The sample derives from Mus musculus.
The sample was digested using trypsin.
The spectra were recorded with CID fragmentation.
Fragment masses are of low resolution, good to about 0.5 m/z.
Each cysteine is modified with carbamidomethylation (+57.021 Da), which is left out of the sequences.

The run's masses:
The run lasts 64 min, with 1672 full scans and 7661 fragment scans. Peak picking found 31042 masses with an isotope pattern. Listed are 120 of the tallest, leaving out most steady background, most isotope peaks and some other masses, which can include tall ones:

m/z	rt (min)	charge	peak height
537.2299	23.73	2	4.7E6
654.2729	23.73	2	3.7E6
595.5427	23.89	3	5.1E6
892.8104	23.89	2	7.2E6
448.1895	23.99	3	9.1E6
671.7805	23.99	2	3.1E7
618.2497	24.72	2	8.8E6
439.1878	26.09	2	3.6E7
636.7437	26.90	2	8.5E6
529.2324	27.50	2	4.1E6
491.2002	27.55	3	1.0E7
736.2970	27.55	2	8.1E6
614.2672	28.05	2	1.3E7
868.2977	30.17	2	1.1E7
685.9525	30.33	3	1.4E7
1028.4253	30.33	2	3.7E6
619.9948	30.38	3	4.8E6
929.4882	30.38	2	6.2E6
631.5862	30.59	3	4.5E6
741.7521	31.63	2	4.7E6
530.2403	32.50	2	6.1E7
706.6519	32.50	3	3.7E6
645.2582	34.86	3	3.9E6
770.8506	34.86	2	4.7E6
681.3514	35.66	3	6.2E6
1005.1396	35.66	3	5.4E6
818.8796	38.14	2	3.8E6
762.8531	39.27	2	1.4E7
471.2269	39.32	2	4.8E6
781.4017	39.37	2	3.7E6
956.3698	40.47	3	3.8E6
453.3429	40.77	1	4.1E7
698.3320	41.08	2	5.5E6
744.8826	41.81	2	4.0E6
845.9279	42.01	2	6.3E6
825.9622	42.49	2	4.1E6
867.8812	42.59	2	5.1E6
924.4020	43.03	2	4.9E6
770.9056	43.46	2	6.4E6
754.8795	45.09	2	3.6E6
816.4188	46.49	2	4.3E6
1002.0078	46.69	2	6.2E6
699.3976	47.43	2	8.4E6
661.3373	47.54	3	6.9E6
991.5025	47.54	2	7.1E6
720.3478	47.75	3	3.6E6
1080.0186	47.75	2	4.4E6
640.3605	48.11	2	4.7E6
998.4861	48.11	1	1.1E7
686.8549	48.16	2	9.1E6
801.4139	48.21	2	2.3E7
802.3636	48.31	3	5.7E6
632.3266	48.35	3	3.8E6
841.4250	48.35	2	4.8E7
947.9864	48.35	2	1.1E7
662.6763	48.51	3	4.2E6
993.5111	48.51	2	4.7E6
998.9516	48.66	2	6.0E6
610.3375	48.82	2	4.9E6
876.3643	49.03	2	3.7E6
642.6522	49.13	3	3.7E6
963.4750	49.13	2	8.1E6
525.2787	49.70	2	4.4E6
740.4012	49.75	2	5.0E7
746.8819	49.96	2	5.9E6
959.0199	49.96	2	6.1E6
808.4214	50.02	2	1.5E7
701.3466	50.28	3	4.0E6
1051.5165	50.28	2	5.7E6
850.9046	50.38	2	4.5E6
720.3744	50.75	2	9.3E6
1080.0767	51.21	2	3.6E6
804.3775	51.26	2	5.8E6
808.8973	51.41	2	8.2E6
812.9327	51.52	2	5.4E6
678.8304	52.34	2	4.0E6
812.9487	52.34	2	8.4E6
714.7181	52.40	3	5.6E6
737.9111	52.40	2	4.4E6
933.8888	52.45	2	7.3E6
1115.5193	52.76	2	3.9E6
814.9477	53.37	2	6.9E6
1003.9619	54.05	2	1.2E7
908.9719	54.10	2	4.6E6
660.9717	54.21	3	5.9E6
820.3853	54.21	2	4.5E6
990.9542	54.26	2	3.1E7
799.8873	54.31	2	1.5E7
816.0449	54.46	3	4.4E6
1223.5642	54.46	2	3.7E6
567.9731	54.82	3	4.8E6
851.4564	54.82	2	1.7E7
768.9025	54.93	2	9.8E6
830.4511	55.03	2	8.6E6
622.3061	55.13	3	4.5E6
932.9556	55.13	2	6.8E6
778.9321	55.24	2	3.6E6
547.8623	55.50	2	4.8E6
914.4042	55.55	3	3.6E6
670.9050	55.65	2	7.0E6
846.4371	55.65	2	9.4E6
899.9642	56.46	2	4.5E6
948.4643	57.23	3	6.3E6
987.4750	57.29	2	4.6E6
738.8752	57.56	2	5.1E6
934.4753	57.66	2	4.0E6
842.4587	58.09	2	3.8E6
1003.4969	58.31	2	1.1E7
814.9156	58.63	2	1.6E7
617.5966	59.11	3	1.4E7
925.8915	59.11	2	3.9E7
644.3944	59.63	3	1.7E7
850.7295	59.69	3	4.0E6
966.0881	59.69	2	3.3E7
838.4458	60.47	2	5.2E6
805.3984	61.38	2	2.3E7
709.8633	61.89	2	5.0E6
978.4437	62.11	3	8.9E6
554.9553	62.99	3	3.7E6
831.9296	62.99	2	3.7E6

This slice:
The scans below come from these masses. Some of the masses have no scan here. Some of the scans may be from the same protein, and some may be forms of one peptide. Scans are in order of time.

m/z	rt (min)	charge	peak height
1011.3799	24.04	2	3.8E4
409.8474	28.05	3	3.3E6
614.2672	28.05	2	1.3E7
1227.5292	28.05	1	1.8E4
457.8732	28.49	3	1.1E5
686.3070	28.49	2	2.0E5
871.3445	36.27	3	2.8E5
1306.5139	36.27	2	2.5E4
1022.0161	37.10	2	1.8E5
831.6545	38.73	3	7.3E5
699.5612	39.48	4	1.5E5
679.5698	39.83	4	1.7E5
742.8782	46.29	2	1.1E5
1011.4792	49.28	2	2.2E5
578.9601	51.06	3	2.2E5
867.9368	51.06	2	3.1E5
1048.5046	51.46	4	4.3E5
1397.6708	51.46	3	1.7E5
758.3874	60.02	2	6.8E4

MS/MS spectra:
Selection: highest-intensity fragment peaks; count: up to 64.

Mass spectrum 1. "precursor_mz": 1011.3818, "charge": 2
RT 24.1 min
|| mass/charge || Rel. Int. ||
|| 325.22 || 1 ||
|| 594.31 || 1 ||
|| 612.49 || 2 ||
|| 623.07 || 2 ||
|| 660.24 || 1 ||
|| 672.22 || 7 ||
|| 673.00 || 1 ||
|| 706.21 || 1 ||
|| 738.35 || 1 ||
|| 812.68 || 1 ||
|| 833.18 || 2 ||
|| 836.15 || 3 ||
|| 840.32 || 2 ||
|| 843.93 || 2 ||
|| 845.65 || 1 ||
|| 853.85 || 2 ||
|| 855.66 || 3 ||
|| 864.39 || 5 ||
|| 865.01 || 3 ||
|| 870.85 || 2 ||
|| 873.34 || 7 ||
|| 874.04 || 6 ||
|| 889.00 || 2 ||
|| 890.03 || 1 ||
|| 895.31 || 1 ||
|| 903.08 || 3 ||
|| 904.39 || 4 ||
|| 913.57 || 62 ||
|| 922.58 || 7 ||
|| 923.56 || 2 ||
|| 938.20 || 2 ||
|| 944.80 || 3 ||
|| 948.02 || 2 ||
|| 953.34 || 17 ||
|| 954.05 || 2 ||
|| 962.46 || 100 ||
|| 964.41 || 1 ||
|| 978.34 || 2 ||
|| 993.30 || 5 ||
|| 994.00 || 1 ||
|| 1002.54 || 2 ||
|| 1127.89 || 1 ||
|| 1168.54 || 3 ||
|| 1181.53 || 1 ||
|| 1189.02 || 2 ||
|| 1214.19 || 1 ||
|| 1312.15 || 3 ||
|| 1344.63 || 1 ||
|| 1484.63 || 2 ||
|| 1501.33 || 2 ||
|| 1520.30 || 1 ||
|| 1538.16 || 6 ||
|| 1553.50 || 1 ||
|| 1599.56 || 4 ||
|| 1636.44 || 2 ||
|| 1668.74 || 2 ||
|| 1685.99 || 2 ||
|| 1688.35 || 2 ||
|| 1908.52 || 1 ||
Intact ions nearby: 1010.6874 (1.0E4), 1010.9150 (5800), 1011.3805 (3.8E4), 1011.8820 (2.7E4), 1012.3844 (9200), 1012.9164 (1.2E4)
Fragment annotation:
mz,ion
612.49,y6
836.15,y8
1599.56,y14
833.18,b6
1636.44,b13
938.20,b16^2
738.35,y8-H3PO4
325.22,b3-H3PO4
1168.54,b9-H2O
962.46,precursor-H3PO4^2
Best candidate: RVS(+79.97)S(+79.97)SRS(+79.97)VSGS(+79.97)PEPAAK
How sure: 0.20
Other contenders: RVS(+79.97)SS(+79.97)RS(+79.97)VSGS(+79.97)PEPAAK (prob. 0.20); RVS(+79.97)S(+79.97)SRSVS(+79.97)GS(+79.97)PEPAAK (prob. 0.15); RVS(+79.97)SS(+79.97)RSVS(+79.97)GS(+79.97)PEPAAK (prob. 0.15)
Protein: Serine/arginine repetitive matrix protein 1 (Srrm1, Q52KI8), if the peptide is right

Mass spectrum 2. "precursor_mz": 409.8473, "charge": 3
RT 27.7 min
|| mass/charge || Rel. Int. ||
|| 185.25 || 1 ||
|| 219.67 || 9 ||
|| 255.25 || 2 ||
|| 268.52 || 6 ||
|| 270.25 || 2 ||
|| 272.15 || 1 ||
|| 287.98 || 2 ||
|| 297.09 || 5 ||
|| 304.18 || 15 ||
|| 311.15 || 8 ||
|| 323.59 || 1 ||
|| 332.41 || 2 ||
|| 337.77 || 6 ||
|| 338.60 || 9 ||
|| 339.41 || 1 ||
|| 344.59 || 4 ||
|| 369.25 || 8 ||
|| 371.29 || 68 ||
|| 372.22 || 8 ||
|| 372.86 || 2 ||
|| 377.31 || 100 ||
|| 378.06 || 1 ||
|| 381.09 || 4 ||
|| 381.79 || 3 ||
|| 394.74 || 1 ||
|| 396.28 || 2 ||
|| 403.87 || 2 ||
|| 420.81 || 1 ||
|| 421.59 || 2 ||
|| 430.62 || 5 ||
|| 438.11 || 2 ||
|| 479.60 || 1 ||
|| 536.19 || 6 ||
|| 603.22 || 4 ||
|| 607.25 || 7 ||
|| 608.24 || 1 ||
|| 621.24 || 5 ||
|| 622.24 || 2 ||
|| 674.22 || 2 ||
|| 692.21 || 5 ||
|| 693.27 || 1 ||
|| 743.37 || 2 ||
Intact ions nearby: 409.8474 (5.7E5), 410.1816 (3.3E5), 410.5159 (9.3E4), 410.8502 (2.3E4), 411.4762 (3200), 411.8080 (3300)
Fragment annotation:
mz,ion
369.25,y3
607.25,y5
304.18,y5^2
396.28,y7^2
270.25,b2
621.24,b5
311.15,b5^2
692.21,b6
603.22,b5-H2O
337.77,b6-H2O^2
381.09,b7-H3PO4^2
338.60,y6-H2O^2 or b6-NH3^2
377.31,precursor-H3PO4^3
608.24,y5 13C
622.24,b5 13C
Best candidate: RLS(+79.97)PSAS(+79.97)PPR
How sure: 0.99
Other contenders: none in contention
Protein: Serine/arginine repetitive matrix protein 1 (Srrm1, Q52KI8)

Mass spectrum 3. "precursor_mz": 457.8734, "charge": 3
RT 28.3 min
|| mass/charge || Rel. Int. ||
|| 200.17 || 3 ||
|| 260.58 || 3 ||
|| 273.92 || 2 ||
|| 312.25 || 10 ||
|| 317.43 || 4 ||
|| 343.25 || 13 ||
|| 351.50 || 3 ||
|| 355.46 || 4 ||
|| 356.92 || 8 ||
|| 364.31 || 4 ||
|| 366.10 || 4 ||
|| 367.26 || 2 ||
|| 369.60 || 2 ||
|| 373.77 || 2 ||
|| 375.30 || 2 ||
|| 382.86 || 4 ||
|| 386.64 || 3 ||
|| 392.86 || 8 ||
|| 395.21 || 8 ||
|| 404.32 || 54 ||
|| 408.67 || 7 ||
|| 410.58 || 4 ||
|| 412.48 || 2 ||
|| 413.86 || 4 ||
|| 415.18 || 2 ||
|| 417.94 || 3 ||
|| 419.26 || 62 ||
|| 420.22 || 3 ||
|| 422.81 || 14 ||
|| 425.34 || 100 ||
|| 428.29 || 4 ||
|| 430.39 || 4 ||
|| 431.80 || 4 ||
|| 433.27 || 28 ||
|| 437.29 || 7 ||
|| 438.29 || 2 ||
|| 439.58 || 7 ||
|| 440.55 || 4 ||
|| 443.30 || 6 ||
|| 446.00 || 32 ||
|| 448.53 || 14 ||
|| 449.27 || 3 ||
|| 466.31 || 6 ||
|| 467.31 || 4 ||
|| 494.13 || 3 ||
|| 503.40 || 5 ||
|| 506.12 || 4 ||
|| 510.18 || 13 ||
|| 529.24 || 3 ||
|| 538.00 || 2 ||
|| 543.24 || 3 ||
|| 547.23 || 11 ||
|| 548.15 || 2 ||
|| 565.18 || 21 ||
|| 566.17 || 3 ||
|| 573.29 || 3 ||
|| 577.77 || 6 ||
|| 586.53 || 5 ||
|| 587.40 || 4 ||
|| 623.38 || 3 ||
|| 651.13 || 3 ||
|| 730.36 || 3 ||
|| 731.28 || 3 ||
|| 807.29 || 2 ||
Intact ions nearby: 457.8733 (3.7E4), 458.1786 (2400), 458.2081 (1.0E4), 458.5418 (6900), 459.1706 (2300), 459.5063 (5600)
Fragment annotation:
mz,ion
343.25,y3
510.18,y4
623.38,y5
312.25,y5^2
807.29,y7
404.32,y7^2
200.17,b2
565.18,b5
395.21,y7-H2O^2
547.23,b5-H2O
382.86,b8-H3PO4^2
422.81,b8-H2O^2
466.31,b9-H3PO4^2
425.34,precursor-H3PO4^3
566.17,b5 13C
Best candidate: AKS(+79.97)PTPSLS(+79.97)PAR
How sure: 0.85
Other contenders: AKSPT(+79.97)PSLS(+79.97)PAR (prob. 0.10)
Protein: Serine/arginine repetitive matrix protein 1 (Srrm1, Q52KI8)

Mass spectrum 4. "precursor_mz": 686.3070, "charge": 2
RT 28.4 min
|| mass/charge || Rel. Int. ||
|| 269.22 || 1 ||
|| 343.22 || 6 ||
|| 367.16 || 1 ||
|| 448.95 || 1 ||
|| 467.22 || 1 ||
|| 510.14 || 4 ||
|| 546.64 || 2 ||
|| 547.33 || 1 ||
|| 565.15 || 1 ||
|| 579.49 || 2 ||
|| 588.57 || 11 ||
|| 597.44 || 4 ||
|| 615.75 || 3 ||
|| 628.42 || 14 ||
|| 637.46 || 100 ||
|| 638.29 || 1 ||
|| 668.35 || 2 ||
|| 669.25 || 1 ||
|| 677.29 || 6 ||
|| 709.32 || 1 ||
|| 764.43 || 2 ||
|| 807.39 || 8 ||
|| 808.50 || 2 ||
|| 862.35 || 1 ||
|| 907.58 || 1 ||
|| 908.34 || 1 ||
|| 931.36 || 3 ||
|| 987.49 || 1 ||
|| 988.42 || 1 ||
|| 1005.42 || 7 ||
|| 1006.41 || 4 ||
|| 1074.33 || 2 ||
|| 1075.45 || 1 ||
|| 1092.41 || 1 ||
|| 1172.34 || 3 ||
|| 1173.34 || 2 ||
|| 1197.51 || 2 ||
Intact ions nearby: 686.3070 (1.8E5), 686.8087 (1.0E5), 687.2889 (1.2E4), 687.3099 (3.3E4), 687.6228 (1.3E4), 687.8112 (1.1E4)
The same neutral mass as scan 3, in a different charge state and at about the same time. Recurring here: that scan's y3, y4 and y7.
Fragment annotation:
mz,ion
343.22,y3
510.14,y4
807.39,y7
1005.42,y9
1172.34,y10
862.35,b8
1197.51,b11
709.32,y7-H3PO4
269.22,b3-H3PO4
467.22,b5-H3PO4
764.43,b8-H3PO4
931.36,b9-H3PO4
637.46,precursor-H3PO4^2
677.29,precursor-H2O^2
808.50,y7 13C
1006.41,y9 13C
1173.34,y10 13C
Best candidate: AKS(+79.97)PTPSLS(+79.97)PAR
How sure: 0.98
Other contenders: none in contention
Protein: Serine/arginine repetitive matrix protein 1 (Srrm1, Q52KI8)

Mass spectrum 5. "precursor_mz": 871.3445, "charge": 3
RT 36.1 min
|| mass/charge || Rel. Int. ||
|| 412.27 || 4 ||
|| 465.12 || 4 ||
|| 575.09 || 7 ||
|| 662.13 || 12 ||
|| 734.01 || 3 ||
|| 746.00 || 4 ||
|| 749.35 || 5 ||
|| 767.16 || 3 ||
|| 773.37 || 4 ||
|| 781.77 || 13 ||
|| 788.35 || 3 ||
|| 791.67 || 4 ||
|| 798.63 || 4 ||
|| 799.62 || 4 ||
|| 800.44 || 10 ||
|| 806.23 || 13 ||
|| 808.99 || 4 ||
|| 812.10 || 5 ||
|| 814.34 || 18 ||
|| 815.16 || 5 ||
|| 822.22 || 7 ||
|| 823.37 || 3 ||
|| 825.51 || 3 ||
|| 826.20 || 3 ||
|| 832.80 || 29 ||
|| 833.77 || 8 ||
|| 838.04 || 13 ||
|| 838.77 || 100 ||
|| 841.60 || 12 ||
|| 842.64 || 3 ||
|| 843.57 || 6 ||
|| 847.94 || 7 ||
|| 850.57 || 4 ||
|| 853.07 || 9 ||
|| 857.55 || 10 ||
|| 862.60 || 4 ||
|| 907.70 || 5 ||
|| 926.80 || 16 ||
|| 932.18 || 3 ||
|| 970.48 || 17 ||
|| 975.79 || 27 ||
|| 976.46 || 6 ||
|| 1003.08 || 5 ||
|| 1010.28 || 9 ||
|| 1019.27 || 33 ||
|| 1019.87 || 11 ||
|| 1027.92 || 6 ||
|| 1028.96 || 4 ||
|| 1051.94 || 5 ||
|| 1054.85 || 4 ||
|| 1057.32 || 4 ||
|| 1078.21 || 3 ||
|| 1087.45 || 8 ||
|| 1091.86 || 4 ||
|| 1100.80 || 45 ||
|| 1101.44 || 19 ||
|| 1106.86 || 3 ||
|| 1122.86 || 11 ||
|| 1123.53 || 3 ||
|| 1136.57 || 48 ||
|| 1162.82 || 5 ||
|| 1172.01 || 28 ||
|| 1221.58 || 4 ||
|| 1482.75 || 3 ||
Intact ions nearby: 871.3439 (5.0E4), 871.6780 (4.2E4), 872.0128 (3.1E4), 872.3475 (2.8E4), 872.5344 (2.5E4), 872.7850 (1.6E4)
Fragment annotation:
mz,ion
800.44,y7
1482.75,y12
975.79,y16^2
1019.27,y17^2
1100.80,y18^2
1136.57,y19^2
1172.01,y20^2
781.77,y20^3
1221.58,y21^2
412.27,b5
662.13,b7
926.80,y16-H3PO4^2
970.48,y17-H3PO4^2
1010.28,y17-H2O^2
1051.94,y18-H3PO4^2
1087.45,y19-H3PO4^2
1122.86,y20-H3PO4^2
838.77,precursor-H3PO4^3
Best candidate: GLVAAYSGES(+79.97)DS(+79.97)EEEQERGGPER
How sure: 0.99
Other contenders: none in contention
Protein: RNA-binding protein 10 (Rbm10, Q99KG3)

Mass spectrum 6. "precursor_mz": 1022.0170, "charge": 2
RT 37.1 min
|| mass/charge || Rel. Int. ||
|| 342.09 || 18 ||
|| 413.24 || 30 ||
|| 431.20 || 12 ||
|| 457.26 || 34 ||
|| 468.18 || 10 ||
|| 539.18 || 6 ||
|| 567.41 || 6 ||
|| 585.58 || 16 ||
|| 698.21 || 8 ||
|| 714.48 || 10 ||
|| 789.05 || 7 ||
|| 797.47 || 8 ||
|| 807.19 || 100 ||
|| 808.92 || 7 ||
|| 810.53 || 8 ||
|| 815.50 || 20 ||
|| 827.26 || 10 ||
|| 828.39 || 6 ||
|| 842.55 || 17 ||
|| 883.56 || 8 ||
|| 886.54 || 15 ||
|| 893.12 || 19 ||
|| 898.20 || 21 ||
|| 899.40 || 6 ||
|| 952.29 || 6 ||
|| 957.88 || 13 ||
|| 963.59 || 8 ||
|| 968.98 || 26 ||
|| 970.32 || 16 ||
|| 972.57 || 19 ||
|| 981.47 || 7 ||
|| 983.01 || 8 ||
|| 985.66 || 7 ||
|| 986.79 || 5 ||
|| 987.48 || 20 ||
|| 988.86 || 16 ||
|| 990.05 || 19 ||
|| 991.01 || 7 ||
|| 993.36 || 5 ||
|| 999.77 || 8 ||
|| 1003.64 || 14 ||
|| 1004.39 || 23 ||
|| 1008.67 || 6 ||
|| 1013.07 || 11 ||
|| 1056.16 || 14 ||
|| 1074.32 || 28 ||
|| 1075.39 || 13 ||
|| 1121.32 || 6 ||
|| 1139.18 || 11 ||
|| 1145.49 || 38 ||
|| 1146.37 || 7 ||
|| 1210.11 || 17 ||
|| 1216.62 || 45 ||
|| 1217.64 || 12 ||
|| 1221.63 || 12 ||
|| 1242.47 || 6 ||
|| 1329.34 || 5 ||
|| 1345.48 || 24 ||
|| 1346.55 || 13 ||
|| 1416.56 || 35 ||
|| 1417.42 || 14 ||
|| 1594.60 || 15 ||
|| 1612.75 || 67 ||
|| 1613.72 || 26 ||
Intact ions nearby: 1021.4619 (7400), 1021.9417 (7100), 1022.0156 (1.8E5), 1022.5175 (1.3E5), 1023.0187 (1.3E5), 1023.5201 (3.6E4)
Fragment annotation:
mz,ion
457.26,y5
714.48,y7
815.50,y8
886.54,y9
987.48,y10
1074.32,y11
1145.49,y12
1216.62,y13
827.26,b8
898.20,b9
1329.34,b14
342.09,y4-H2O
567.41,y6-H2O
883.56,y19-H2O^2
952.29,b10-NH3
1013.07,precursor-H2O^2
828.39,b8 13C
1075.39,y11 13C
1146.37,y12 13C
1217.64,y13 13C
Best candidate: (+43.01)-SETAPVAQAASTATEKPAAAK
How sure: 0.65
Other contenders: none in contention
Protein: Histone H1.1 (H1-1, P43275), if the peptide is right

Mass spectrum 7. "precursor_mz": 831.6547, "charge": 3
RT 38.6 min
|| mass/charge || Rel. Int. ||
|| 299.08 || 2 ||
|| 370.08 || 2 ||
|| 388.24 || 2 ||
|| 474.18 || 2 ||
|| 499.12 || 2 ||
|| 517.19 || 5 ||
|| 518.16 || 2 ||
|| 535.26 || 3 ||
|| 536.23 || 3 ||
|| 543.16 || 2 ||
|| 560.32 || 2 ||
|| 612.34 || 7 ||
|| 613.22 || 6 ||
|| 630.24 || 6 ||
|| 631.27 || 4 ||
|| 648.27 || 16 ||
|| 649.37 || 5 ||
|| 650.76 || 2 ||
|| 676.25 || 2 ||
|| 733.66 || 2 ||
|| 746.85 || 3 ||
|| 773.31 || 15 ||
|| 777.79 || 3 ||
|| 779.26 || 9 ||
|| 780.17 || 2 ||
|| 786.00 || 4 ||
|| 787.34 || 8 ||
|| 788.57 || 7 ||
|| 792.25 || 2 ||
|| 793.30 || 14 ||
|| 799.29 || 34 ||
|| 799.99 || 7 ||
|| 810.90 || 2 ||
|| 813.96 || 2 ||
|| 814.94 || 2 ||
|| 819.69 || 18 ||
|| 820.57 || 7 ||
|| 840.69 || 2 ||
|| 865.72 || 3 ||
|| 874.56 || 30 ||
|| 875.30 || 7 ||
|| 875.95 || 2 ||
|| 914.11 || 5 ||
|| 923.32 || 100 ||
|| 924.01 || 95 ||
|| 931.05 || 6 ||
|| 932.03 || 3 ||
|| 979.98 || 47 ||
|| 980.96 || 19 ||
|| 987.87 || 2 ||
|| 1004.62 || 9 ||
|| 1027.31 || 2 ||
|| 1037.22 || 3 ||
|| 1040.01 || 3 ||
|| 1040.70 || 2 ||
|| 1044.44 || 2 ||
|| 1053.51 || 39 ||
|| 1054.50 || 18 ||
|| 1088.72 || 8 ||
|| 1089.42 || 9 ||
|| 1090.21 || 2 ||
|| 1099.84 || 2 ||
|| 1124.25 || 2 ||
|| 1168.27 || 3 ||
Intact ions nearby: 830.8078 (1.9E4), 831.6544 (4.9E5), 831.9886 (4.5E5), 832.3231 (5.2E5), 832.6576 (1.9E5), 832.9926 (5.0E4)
Fragment annotation:
mz,ion
923.32,y15^2
979.98,y16^2
1053.51,y17^2
779.26,y20^3
535.26,b6
648.27,b7
1027.31,b10
931.05,y16-H3PO4^2
1004.62,y17-H3PO4^2
1040.01,y18-H3PO4^2
517.19,b6-H2O
630.24,b7-H2O
773.31,y20-H2O^3 or y20-NH3^3
874.56,y15-H3PO4^2 or y14^2
799.29,precursor-H3PO4^3
518.16,b6-H2O 13C
649.37,b7 13C
Best candidate: ASSAAFLPS(+79.97)DSEEGEEERPS(+79.97)HT
How sure: 0.30
Other contenders: ASSAAFLPS(+79.97)DS(+79.97)EEGEEERPSHT (prob. 0.20); ASSAAFLPSDS(+79.97)EEGEEERPS(+79.97)HT (prob. 0.15); ASSAAFLPS(+79.97)DSEEGEEERPSHT(+79.97) (prob. 0.15)
Protein: Meiosis 1 arrest protein (M1ap, Q9Z0E1), if the peptide is right

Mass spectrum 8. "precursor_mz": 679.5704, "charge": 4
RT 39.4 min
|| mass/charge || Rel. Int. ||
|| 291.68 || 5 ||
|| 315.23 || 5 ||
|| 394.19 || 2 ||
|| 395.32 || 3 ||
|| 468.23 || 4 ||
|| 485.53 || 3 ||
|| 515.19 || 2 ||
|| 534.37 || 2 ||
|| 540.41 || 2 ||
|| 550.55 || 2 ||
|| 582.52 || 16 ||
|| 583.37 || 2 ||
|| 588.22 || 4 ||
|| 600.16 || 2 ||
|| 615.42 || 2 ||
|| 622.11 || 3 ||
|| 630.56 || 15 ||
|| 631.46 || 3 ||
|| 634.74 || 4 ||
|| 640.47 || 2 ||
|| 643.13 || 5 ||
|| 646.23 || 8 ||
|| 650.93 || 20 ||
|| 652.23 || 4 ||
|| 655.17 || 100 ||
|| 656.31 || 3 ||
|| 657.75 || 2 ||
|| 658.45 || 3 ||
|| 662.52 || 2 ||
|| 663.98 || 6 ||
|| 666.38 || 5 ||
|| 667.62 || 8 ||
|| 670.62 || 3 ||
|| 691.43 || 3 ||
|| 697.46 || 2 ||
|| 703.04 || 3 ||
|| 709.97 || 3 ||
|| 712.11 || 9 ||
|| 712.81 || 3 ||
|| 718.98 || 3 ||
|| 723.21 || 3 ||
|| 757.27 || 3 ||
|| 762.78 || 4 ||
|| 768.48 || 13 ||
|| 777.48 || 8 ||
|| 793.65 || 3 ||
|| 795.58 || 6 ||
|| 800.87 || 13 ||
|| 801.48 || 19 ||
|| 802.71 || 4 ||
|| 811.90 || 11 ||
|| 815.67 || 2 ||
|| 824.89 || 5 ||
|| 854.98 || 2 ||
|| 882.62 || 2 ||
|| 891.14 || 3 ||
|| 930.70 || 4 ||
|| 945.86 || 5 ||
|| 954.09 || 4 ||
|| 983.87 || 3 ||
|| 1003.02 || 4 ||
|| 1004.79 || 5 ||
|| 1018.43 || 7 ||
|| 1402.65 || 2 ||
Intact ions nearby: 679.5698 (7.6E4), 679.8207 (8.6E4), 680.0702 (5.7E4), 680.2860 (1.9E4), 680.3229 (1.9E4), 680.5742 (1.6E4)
Fragment annotation:
mz,ion
315.23,y3
582.52,y6
394.19,b4
588.22,b6
891.14,b17^2
662.52,y13-H3PO4^2
1018.43,b19-H3PO4^2
655.17,precursor-H3PO4^4
583.37,y6 13C
Best candidate: KPPAPPS(+79.97)PVQSQSPSTNWS(+79.97)PAVPAK
How sure: 0.45
Other contenders: KPPAPPS(+79.97)PVQSQSPS(+79.97)TNWSPAVPAK (prob. 0.15); KPPAPPS(+79.97)PVQSQS(+79.97)PSTNWSPAVPAK (prob. 0.15); KPPAPPSPVQSQS(+79.97)PSTNWS(+79.97)PAVPAK (prob. 0.05)
Protein: Serine/arginine repetitive matrix protein 1 (Srrm1, Q52KI8), if the peptide is right

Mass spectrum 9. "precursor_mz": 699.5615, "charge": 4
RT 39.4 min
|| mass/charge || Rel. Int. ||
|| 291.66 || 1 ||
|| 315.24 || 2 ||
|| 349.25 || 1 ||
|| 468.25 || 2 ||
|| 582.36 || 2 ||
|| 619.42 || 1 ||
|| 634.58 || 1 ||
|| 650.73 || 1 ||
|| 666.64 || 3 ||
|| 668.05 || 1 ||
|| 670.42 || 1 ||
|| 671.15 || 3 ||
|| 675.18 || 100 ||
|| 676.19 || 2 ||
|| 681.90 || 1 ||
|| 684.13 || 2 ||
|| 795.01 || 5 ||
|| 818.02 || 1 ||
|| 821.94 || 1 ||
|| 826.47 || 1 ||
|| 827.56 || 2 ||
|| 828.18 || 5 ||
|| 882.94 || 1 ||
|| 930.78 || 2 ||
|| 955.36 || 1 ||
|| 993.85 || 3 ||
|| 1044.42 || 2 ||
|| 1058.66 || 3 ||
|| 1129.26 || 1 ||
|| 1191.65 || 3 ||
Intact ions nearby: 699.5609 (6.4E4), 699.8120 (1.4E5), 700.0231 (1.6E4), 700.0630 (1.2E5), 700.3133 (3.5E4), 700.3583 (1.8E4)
Fragment annotation:
mz,ion
315.24,y3
930.78,b17^2
1191.65,b21^2
1058.66,b19-H3PO4^2
675.18,precursor-H3PO4^4
Best candidate: KPPAPPS(+79.97)PVQSQS(+79.97)PSTNWS(+79.97)PAVPAK
How sure: 0.40
Other contenders: KPPAPPS(+79.97)PVQS(+79.97)QSPSTNWS(+79.97)PAVPAK (prob. 0.15); KPPAPPSPVQS(+79.97)QS(+79.97)PSTNWS(+79.97)PAVPAK (prob. 0.10)
Protein: Serine/arginine repetitive matrix protein 1 (Srrm1, Q52KI8), if the peptide is right

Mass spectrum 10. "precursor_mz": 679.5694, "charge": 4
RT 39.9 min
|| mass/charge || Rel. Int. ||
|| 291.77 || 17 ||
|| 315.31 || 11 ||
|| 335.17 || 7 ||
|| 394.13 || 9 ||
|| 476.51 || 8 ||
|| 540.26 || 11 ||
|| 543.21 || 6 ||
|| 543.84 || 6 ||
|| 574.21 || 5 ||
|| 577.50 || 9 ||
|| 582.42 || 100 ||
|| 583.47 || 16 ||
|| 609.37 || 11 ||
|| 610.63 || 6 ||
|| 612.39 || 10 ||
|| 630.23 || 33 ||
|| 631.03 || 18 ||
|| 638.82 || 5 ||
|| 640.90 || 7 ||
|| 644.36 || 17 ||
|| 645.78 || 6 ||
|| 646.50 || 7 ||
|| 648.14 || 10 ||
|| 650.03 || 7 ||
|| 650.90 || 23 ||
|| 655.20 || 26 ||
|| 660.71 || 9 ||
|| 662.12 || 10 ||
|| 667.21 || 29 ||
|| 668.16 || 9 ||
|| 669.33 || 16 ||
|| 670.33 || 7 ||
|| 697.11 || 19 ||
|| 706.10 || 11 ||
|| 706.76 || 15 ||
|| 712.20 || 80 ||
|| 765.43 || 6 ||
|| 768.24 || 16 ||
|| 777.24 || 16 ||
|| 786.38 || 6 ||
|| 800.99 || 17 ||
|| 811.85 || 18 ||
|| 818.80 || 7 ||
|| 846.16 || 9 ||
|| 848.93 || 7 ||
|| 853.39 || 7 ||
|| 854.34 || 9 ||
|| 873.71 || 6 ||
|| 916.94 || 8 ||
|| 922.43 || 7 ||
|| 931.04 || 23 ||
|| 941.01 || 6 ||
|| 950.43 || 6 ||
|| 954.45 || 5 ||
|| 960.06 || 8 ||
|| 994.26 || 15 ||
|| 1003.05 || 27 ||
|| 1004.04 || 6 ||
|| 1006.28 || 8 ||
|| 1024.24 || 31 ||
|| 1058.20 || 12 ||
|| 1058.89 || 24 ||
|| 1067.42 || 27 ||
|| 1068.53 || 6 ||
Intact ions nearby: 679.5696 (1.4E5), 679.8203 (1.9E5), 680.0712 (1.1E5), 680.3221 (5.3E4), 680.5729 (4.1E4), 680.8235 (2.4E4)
Fragment annotation:
mz,ion
315.31,y3
582.42,y6
291.77,y6^2
669.33,y7
818.80,y15^2
394.13,b4
476.51,b9^2
540.26,b10^2
648.14,b12^2
931.04,b17^2
1024.24,b18^2
853.39,b9-H3PO4
638.82,b12-H2O^2
1067.42,b19^2 or b20-H3PO4^2
655.20,precursor-H3PO4^4
583.47,y6 13C
670.33,y7 13C
Best candidate: KPPAPPS(+79.97)PVQSQS(+79.97)PSTNWSPAVPAK
How sure: 0.60
Other contenders: KPPAPPS(+79.97)PVQSQSPS(+79.97)TNWSPAVPAK (prob. 0.15); KPPAPPS(+79.97)PVQS(+79.97)QSPSTNWSPAVPAK (prob. 0.05)
Protein: Serine/arginine repetitive matrix protein 1 (Srrm1, Q52KI8), if the peptide is right

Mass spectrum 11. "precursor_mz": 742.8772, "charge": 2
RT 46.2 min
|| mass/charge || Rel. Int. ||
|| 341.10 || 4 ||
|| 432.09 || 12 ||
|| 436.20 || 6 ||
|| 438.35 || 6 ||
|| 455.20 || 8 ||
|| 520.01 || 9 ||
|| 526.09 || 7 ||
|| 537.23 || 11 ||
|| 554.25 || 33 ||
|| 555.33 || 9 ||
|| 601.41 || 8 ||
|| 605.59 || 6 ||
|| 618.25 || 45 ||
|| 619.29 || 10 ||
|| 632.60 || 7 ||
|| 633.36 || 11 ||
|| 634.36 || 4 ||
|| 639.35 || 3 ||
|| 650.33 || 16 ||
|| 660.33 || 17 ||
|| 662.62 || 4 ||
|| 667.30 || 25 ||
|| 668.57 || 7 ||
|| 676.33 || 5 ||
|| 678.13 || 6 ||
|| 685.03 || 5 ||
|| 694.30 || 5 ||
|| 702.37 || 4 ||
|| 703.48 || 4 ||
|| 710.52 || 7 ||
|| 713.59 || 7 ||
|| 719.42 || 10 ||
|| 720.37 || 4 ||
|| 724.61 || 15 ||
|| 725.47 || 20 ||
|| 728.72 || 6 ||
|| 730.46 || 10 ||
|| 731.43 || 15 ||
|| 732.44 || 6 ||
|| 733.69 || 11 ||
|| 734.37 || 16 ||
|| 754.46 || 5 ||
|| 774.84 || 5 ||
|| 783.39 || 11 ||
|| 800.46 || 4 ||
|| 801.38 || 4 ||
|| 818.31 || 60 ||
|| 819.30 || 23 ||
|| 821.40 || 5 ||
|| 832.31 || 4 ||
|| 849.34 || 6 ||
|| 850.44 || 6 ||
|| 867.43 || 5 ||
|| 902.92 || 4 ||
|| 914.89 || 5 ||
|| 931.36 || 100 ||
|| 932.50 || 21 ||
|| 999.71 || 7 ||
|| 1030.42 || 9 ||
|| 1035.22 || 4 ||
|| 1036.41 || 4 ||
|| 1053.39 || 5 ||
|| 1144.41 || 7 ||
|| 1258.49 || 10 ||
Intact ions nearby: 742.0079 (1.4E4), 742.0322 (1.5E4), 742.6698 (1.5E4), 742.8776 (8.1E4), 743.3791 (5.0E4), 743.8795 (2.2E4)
Fragment annotation:
mz,ion
432.09,y4
618.25,y5
731.43,y6
818.31,y7
931.36,y8
1030.42,y9
1258.49,y11
694.30,y12^2
341.10,b3
455.20,b4
554.25,b5
667.30,b6
867.43,b8
1053.39,b9
801.38,y7-NH3
537.23,b5-NH3
849.34,b8-H2O
1036.41,b9-NH3
526.09,a5
733.69,precursor-H2O^2
555.33,b5 13C
619.29,y5 13C
732.44,y6 13C
819.30,y7 13C
932.50,y8 13C
Best candidate: PENNVISIWNNGK
How sure: 0.99
Other contenders: none in contention
Protein: DNA topoisomerase 2-alpha (Top2a, Q01320)

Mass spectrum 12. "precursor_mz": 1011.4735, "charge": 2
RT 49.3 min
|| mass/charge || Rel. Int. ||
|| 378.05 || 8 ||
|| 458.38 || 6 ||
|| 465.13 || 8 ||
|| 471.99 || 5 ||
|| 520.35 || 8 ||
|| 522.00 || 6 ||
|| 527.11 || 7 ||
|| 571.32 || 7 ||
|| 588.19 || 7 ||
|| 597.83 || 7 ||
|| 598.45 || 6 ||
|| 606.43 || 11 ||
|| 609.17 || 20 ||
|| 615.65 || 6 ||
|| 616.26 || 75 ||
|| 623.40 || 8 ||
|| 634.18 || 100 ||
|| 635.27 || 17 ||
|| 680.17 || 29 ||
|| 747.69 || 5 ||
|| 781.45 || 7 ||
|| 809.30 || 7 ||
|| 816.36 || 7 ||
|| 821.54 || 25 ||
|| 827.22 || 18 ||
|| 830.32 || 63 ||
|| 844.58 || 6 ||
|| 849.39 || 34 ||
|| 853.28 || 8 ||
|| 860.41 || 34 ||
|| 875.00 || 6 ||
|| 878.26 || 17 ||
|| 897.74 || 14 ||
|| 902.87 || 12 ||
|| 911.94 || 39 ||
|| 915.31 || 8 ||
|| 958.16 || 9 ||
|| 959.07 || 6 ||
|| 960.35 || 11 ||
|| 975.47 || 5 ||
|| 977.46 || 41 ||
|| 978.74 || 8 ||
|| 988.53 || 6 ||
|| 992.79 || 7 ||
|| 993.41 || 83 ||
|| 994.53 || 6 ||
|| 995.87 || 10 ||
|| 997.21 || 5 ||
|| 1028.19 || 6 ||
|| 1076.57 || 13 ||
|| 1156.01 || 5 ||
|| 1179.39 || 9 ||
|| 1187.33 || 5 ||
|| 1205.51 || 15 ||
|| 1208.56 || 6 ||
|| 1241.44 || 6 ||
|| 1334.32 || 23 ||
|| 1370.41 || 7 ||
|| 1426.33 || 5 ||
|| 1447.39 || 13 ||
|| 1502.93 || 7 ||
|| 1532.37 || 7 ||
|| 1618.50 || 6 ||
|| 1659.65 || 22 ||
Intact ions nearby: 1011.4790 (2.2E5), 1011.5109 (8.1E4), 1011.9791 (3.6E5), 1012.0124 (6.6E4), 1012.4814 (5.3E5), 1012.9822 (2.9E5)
Fragment annotation:
mz,ion
616.26,y4
878.26,y6
1659.65,y13
830.32,y13^2
634.18,b6
977.46,b9
860.41,y6-H2O
1370.41,y10-H2O
781.45,y13-H3PO4^2
821.54,y13-H2O^2
960.35,b9-NH3
915.31,b15-H2O^2
635.27,b6 13C
Best candidate: NFTSLALDDS(+79.97)YVERRR
How sure: 0.90
Other contenders: none in contention
Protein: Protocadherin Fat 3 (Fat3, Q8BNA6)

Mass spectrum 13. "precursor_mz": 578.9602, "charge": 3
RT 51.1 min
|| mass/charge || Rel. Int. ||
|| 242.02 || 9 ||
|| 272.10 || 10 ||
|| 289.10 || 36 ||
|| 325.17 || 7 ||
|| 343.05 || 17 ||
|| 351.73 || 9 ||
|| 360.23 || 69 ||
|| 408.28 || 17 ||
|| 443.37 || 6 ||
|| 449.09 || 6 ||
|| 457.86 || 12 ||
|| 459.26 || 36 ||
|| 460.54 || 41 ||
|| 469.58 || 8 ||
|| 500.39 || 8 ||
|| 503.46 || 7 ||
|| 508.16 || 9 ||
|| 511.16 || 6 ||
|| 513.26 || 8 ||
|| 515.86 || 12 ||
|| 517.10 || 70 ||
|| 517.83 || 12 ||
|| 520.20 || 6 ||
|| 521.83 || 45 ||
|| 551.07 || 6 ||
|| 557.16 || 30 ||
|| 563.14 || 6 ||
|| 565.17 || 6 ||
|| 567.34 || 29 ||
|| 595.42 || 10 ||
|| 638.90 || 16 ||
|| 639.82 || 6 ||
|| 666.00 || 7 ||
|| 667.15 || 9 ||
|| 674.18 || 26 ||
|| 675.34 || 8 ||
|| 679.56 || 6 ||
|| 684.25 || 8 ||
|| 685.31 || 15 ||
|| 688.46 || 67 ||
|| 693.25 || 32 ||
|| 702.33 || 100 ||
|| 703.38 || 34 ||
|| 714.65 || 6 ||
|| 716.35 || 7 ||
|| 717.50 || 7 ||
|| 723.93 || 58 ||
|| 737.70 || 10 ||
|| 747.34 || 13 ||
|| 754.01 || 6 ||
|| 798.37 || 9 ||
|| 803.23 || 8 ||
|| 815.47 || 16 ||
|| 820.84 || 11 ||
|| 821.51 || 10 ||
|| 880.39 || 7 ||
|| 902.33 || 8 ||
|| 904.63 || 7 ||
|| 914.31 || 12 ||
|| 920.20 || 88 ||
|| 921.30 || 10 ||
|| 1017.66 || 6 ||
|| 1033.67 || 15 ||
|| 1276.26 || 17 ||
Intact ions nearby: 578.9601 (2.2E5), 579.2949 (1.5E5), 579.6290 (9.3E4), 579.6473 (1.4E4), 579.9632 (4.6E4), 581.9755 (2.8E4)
Fragment annotation:
mz,ion
289.10,y2
360.23,y3
459.26,y4
702.33,y6
351.73,y6^2
815.47,y7
408.28,y7^2
914.31,y8
457.86,y8^2
521.83,y9^2
595.42,y10^2
747.34,y13^2
693.25,b6
821.51,b7
920.20,b8
460.54,b8^2
1033.67,b9
517.10,b9^2
638.90,b11^2
688.46,b12^2
723.93,b13^2
272.10,y2-NH3
343.05,y3-NH3
557.16,y5-NH3
684.25,y6-H2O
685.31,y6-NH3
798.37,y7-NH3
902.33,b8-H2O
508.16,b9-H2O^2
921.30,b8 13C
Best candidate: LESDTFQVLQDVANR
How sure: 0.99
Other contenders: none in contention
Protein: a variant or close relative of Transketolase-like protein 2 (Tktl2, Q9D4D4)

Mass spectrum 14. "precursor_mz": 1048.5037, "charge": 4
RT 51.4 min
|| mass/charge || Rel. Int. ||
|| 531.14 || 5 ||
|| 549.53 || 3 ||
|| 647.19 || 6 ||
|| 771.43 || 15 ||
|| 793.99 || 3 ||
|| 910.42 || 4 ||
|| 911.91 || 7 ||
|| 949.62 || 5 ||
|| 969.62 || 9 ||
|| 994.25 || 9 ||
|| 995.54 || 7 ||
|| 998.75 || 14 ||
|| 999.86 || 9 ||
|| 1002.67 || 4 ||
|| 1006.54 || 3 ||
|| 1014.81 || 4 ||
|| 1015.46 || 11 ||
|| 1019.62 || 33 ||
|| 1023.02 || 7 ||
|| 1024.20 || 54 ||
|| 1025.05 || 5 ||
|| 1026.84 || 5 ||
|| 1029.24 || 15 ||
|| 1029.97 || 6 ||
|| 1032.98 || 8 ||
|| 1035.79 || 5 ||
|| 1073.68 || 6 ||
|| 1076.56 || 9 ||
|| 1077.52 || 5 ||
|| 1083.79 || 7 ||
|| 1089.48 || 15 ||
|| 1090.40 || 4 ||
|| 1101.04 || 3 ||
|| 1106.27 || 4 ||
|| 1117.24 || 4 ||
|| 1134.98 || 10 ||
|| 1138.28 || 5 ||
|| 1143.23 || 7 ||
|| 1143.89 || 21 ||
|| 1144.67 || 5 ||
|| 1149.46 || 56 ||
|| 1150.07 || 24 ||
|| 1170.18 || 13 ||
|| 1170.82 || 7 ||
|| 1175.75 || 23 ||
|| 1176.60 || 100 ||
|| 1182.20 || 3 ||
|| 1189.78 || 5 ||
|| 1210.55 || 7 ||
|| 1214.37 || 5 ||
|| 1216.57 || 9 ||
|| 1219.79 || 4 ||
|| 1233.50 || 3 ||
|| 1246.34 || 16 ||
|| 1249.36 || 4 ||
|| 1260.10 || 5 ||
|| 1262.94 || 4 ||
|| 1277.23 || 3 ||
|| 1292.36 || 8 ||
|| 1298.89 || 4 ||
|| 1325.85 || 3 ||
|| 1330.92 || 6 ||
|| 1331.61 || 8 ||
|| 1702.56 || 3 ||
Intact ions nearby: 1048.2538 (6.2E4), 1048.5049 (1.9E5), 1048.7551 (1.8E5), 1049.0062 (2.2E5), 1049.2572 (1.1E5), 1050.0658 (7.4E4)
Fragment annotation:
mz,ion
771.43,y7
1019.62,y9
1076.56,y10
1175.75,y11
1029.24,y30^3
1149.46,y33^3
1106.27,b9
647.19,b6-H3PO4
1024.20,precursor-H3PO4^4
1077.52,y10 13C
Best candidate: T(+79.97)VSS(+79.97)PIPYTPSPSSSRPISPGLSYASHTVGFTPPTSLTR selected as M+1
How sure: 0.20
Other contenders: T(+79.97)VSSPIPYTPSPSSSRPIS(+79.97)PGLSYASHTVGFTPPTSLTR selected as M+1 (prob. 0.15); TVSS(+79.97)PIPYTPSPS(+79.97)SSRPISPGLSYASHTVGFTPPTSLTR selected as M+1 (prob. 0.15); T(+79.97)VS(+79.97)SPIPYTPSPSSSRPISPGLSYASHTVGFTPPTSLTR selected as M+1 (prob. 0.05)
Protein: Coiled-coil domain-containing protein 6 (Ccdc6, D3YZP9), if the peptide is right

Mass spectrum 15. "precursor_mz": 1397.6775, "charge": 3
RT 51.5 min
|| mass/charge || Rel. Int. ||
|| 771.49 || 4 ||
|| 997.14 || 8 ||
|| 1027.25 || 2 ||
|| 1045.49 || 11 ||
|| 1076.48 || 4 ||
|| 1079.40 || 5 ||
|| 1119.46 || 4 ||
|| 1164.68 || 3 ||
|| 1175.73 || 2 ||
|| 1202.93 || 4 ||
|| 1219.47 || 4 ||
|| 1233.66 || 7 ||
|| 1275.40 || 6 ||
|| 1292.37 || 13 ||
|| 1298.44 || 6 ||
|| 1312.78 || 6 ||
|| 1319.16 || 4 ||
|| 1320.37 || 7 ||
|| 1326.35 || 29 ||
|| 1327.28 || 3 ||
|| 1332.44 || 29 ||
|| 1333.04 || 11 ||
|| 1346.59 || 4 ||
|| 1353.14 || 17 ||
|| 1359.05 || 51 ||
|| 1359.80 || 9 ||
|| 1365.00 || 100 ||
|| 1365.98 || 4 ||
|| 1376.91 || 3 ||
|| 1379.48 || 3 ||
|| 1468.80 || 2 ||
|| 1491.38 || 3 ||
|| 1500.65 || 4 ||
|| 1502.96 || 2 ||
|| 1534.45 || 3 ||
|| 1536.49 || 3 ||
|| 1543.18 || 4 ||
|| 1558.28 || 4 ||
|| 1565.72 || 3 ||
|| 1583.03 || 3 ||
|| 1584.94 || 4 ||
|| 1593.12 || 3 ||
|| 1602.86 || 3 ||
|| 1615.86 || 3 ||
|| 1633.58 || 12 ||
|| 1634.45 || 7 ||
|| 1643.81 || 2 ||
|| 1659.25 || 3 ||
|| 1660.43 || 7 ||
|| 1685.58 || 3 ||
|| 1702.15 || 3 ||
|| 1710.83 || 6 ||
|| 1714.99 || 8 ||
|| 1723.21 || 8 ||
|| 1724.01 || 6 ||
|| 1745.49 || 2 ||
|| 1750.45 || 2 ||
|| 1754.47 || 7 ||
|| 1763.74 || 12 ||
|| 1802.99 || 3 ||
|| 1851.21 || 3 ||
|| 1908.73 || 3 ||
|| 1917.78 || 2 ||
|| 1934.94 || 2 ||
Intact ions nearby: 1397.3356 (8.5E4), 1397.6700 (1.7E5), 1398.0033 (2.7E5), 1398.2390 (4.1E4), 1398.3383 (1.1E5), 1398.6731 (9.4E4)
Fragment annotation:
mz,ion
771.49,y7
1076.48,y10
1175.73,y11
1500.65,y14
1934.94,y18
1045.49,y20^2
1359.05,y26^2
1583.03,y30^2
1633.58,y31^2
1714.99,y32^2
1763.74,y33^2
1365.00,precursor-H3PO4^3
Best candidate: TVSS(+79.97)PIPYTPS(+79.97)PSSSRPISPGLSYASHTVGFTPPTSLTR selected as M+1
How sure: 0.35
Other contenders: T(+79.97)VSSPIPYTPS(+79.97)PSSSRPISPGLSYASHTVGFTPPTSLTR selected as M+1 (prob. 0.10); TVS(+79.97)SPIPYTPS(+79.97)PSSSRPISPGLSYASHTVGFTPPTSLTR selected as M+1 (prob. 0.10)
Protein: Coiled-coil domain-containing protein 6 (Ccdc6, D3YZP9), if the peptide is right

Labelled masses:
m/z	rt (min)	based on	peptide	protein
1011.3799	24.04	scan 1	RVS(+79.97)S(+79.97)SRS(+79.97)VSGS(+79.97)PEPAAK (only a guess)	Srrm1, if the peptide is right
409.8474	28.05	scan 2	RLS(+79.97)PSAS(+79.97)PPR	Srrm1
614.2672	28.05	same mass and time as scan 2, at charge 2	RLS(+79.97)PSAS(+79.97)PPR	Srrm1
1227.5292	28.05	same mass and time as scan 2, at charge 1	RLS(+79.97)PSAS(+79.97)PPR	Srrm1
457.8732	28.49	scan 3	AKS(+79.97)PTPSLS(+79.97)PAR (site uncertain)	Srrm1
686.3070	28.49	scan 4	AKS(+79.97)PTPSLS(+79.97)PAR	Srrm1
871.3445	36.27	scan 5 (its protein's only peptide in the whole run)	GLVAAYSGES(+79.97)DS(+79.97)EEEQERGGPER	Rbm10 (rests on one peptide)
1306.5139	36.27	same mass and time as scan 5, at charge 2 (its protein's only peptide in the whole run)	GLVAAYSGES(+79.97)DS(+79.97)EEEQERGGPER	Rbm10 (rests on one peptide)
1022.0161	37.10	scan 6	(+43.01)-SETAPVAQAASTATEKPAAAK (uncertain)	H1-1, if the peptide is right
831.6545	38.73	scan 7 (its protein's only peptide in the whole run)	ASSAAFLPS(+79.97)DSEEGEEERPS(+79.97)HT (only a guess)	M1ap, if the peptide is right (rests on one peptide)
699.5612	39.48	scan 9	KPPAPPS(+79.97)PVQSQS(+79.97)PSTNWS(+79.97)PAVPAK (only a guess)	Srrm1, if the peptide is right
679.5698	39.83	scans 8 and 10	KPPAPPS(+79.97)PVQSQS(+79.97)PSTNWSPAVPAK (uncertain)	Srrm1, if the peptide is right
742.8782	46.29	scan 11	PENNVISIWNNGK	Top2a
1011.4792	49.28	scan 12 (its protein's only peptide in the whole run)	NFTSLALDDS(+79.97)YVERRR	Fat3 (rests on one peptide)
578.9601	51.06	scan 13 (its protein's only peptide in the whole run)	LESDTFQVLQDVANR	a variant or close relative of Tktl2 (rests on one peptide)
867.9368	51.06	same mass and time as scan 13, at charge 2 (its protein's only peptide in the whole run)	LESDTFQVLQDVANR	a variant or close relative of Tktl2 (rests on one peptide)
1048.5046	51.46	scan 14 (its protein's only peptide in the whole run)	T(+79.97)VSS(+79.97)PIPYTPSPSSSRPISPGLSYASHTVGFTPPTSLTR selected as M+1 (only a guess)	Ccdc6, if the peptide is right (rests on one peptide)
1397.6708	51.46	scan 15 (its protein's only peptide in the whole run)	TVSS(+79.97)PIPYTPS(+79.97)PSSSRPISPGLSYASHTVGFTPPTSLTR selected as M+1 (only a guess)	Ccdc6, if the peptide is right (rests on one peptide)
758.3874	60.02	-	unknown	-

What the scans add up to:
- Scans 2, 3 and 4: 2 peptides of Serine/arginine repetitive matrix protein 1 (Srrm1, Q52KI8). These scans cover residues 385-394 and 830-841 of its 946 residues. Scans 1, 8, 9 and 10 may belong here too.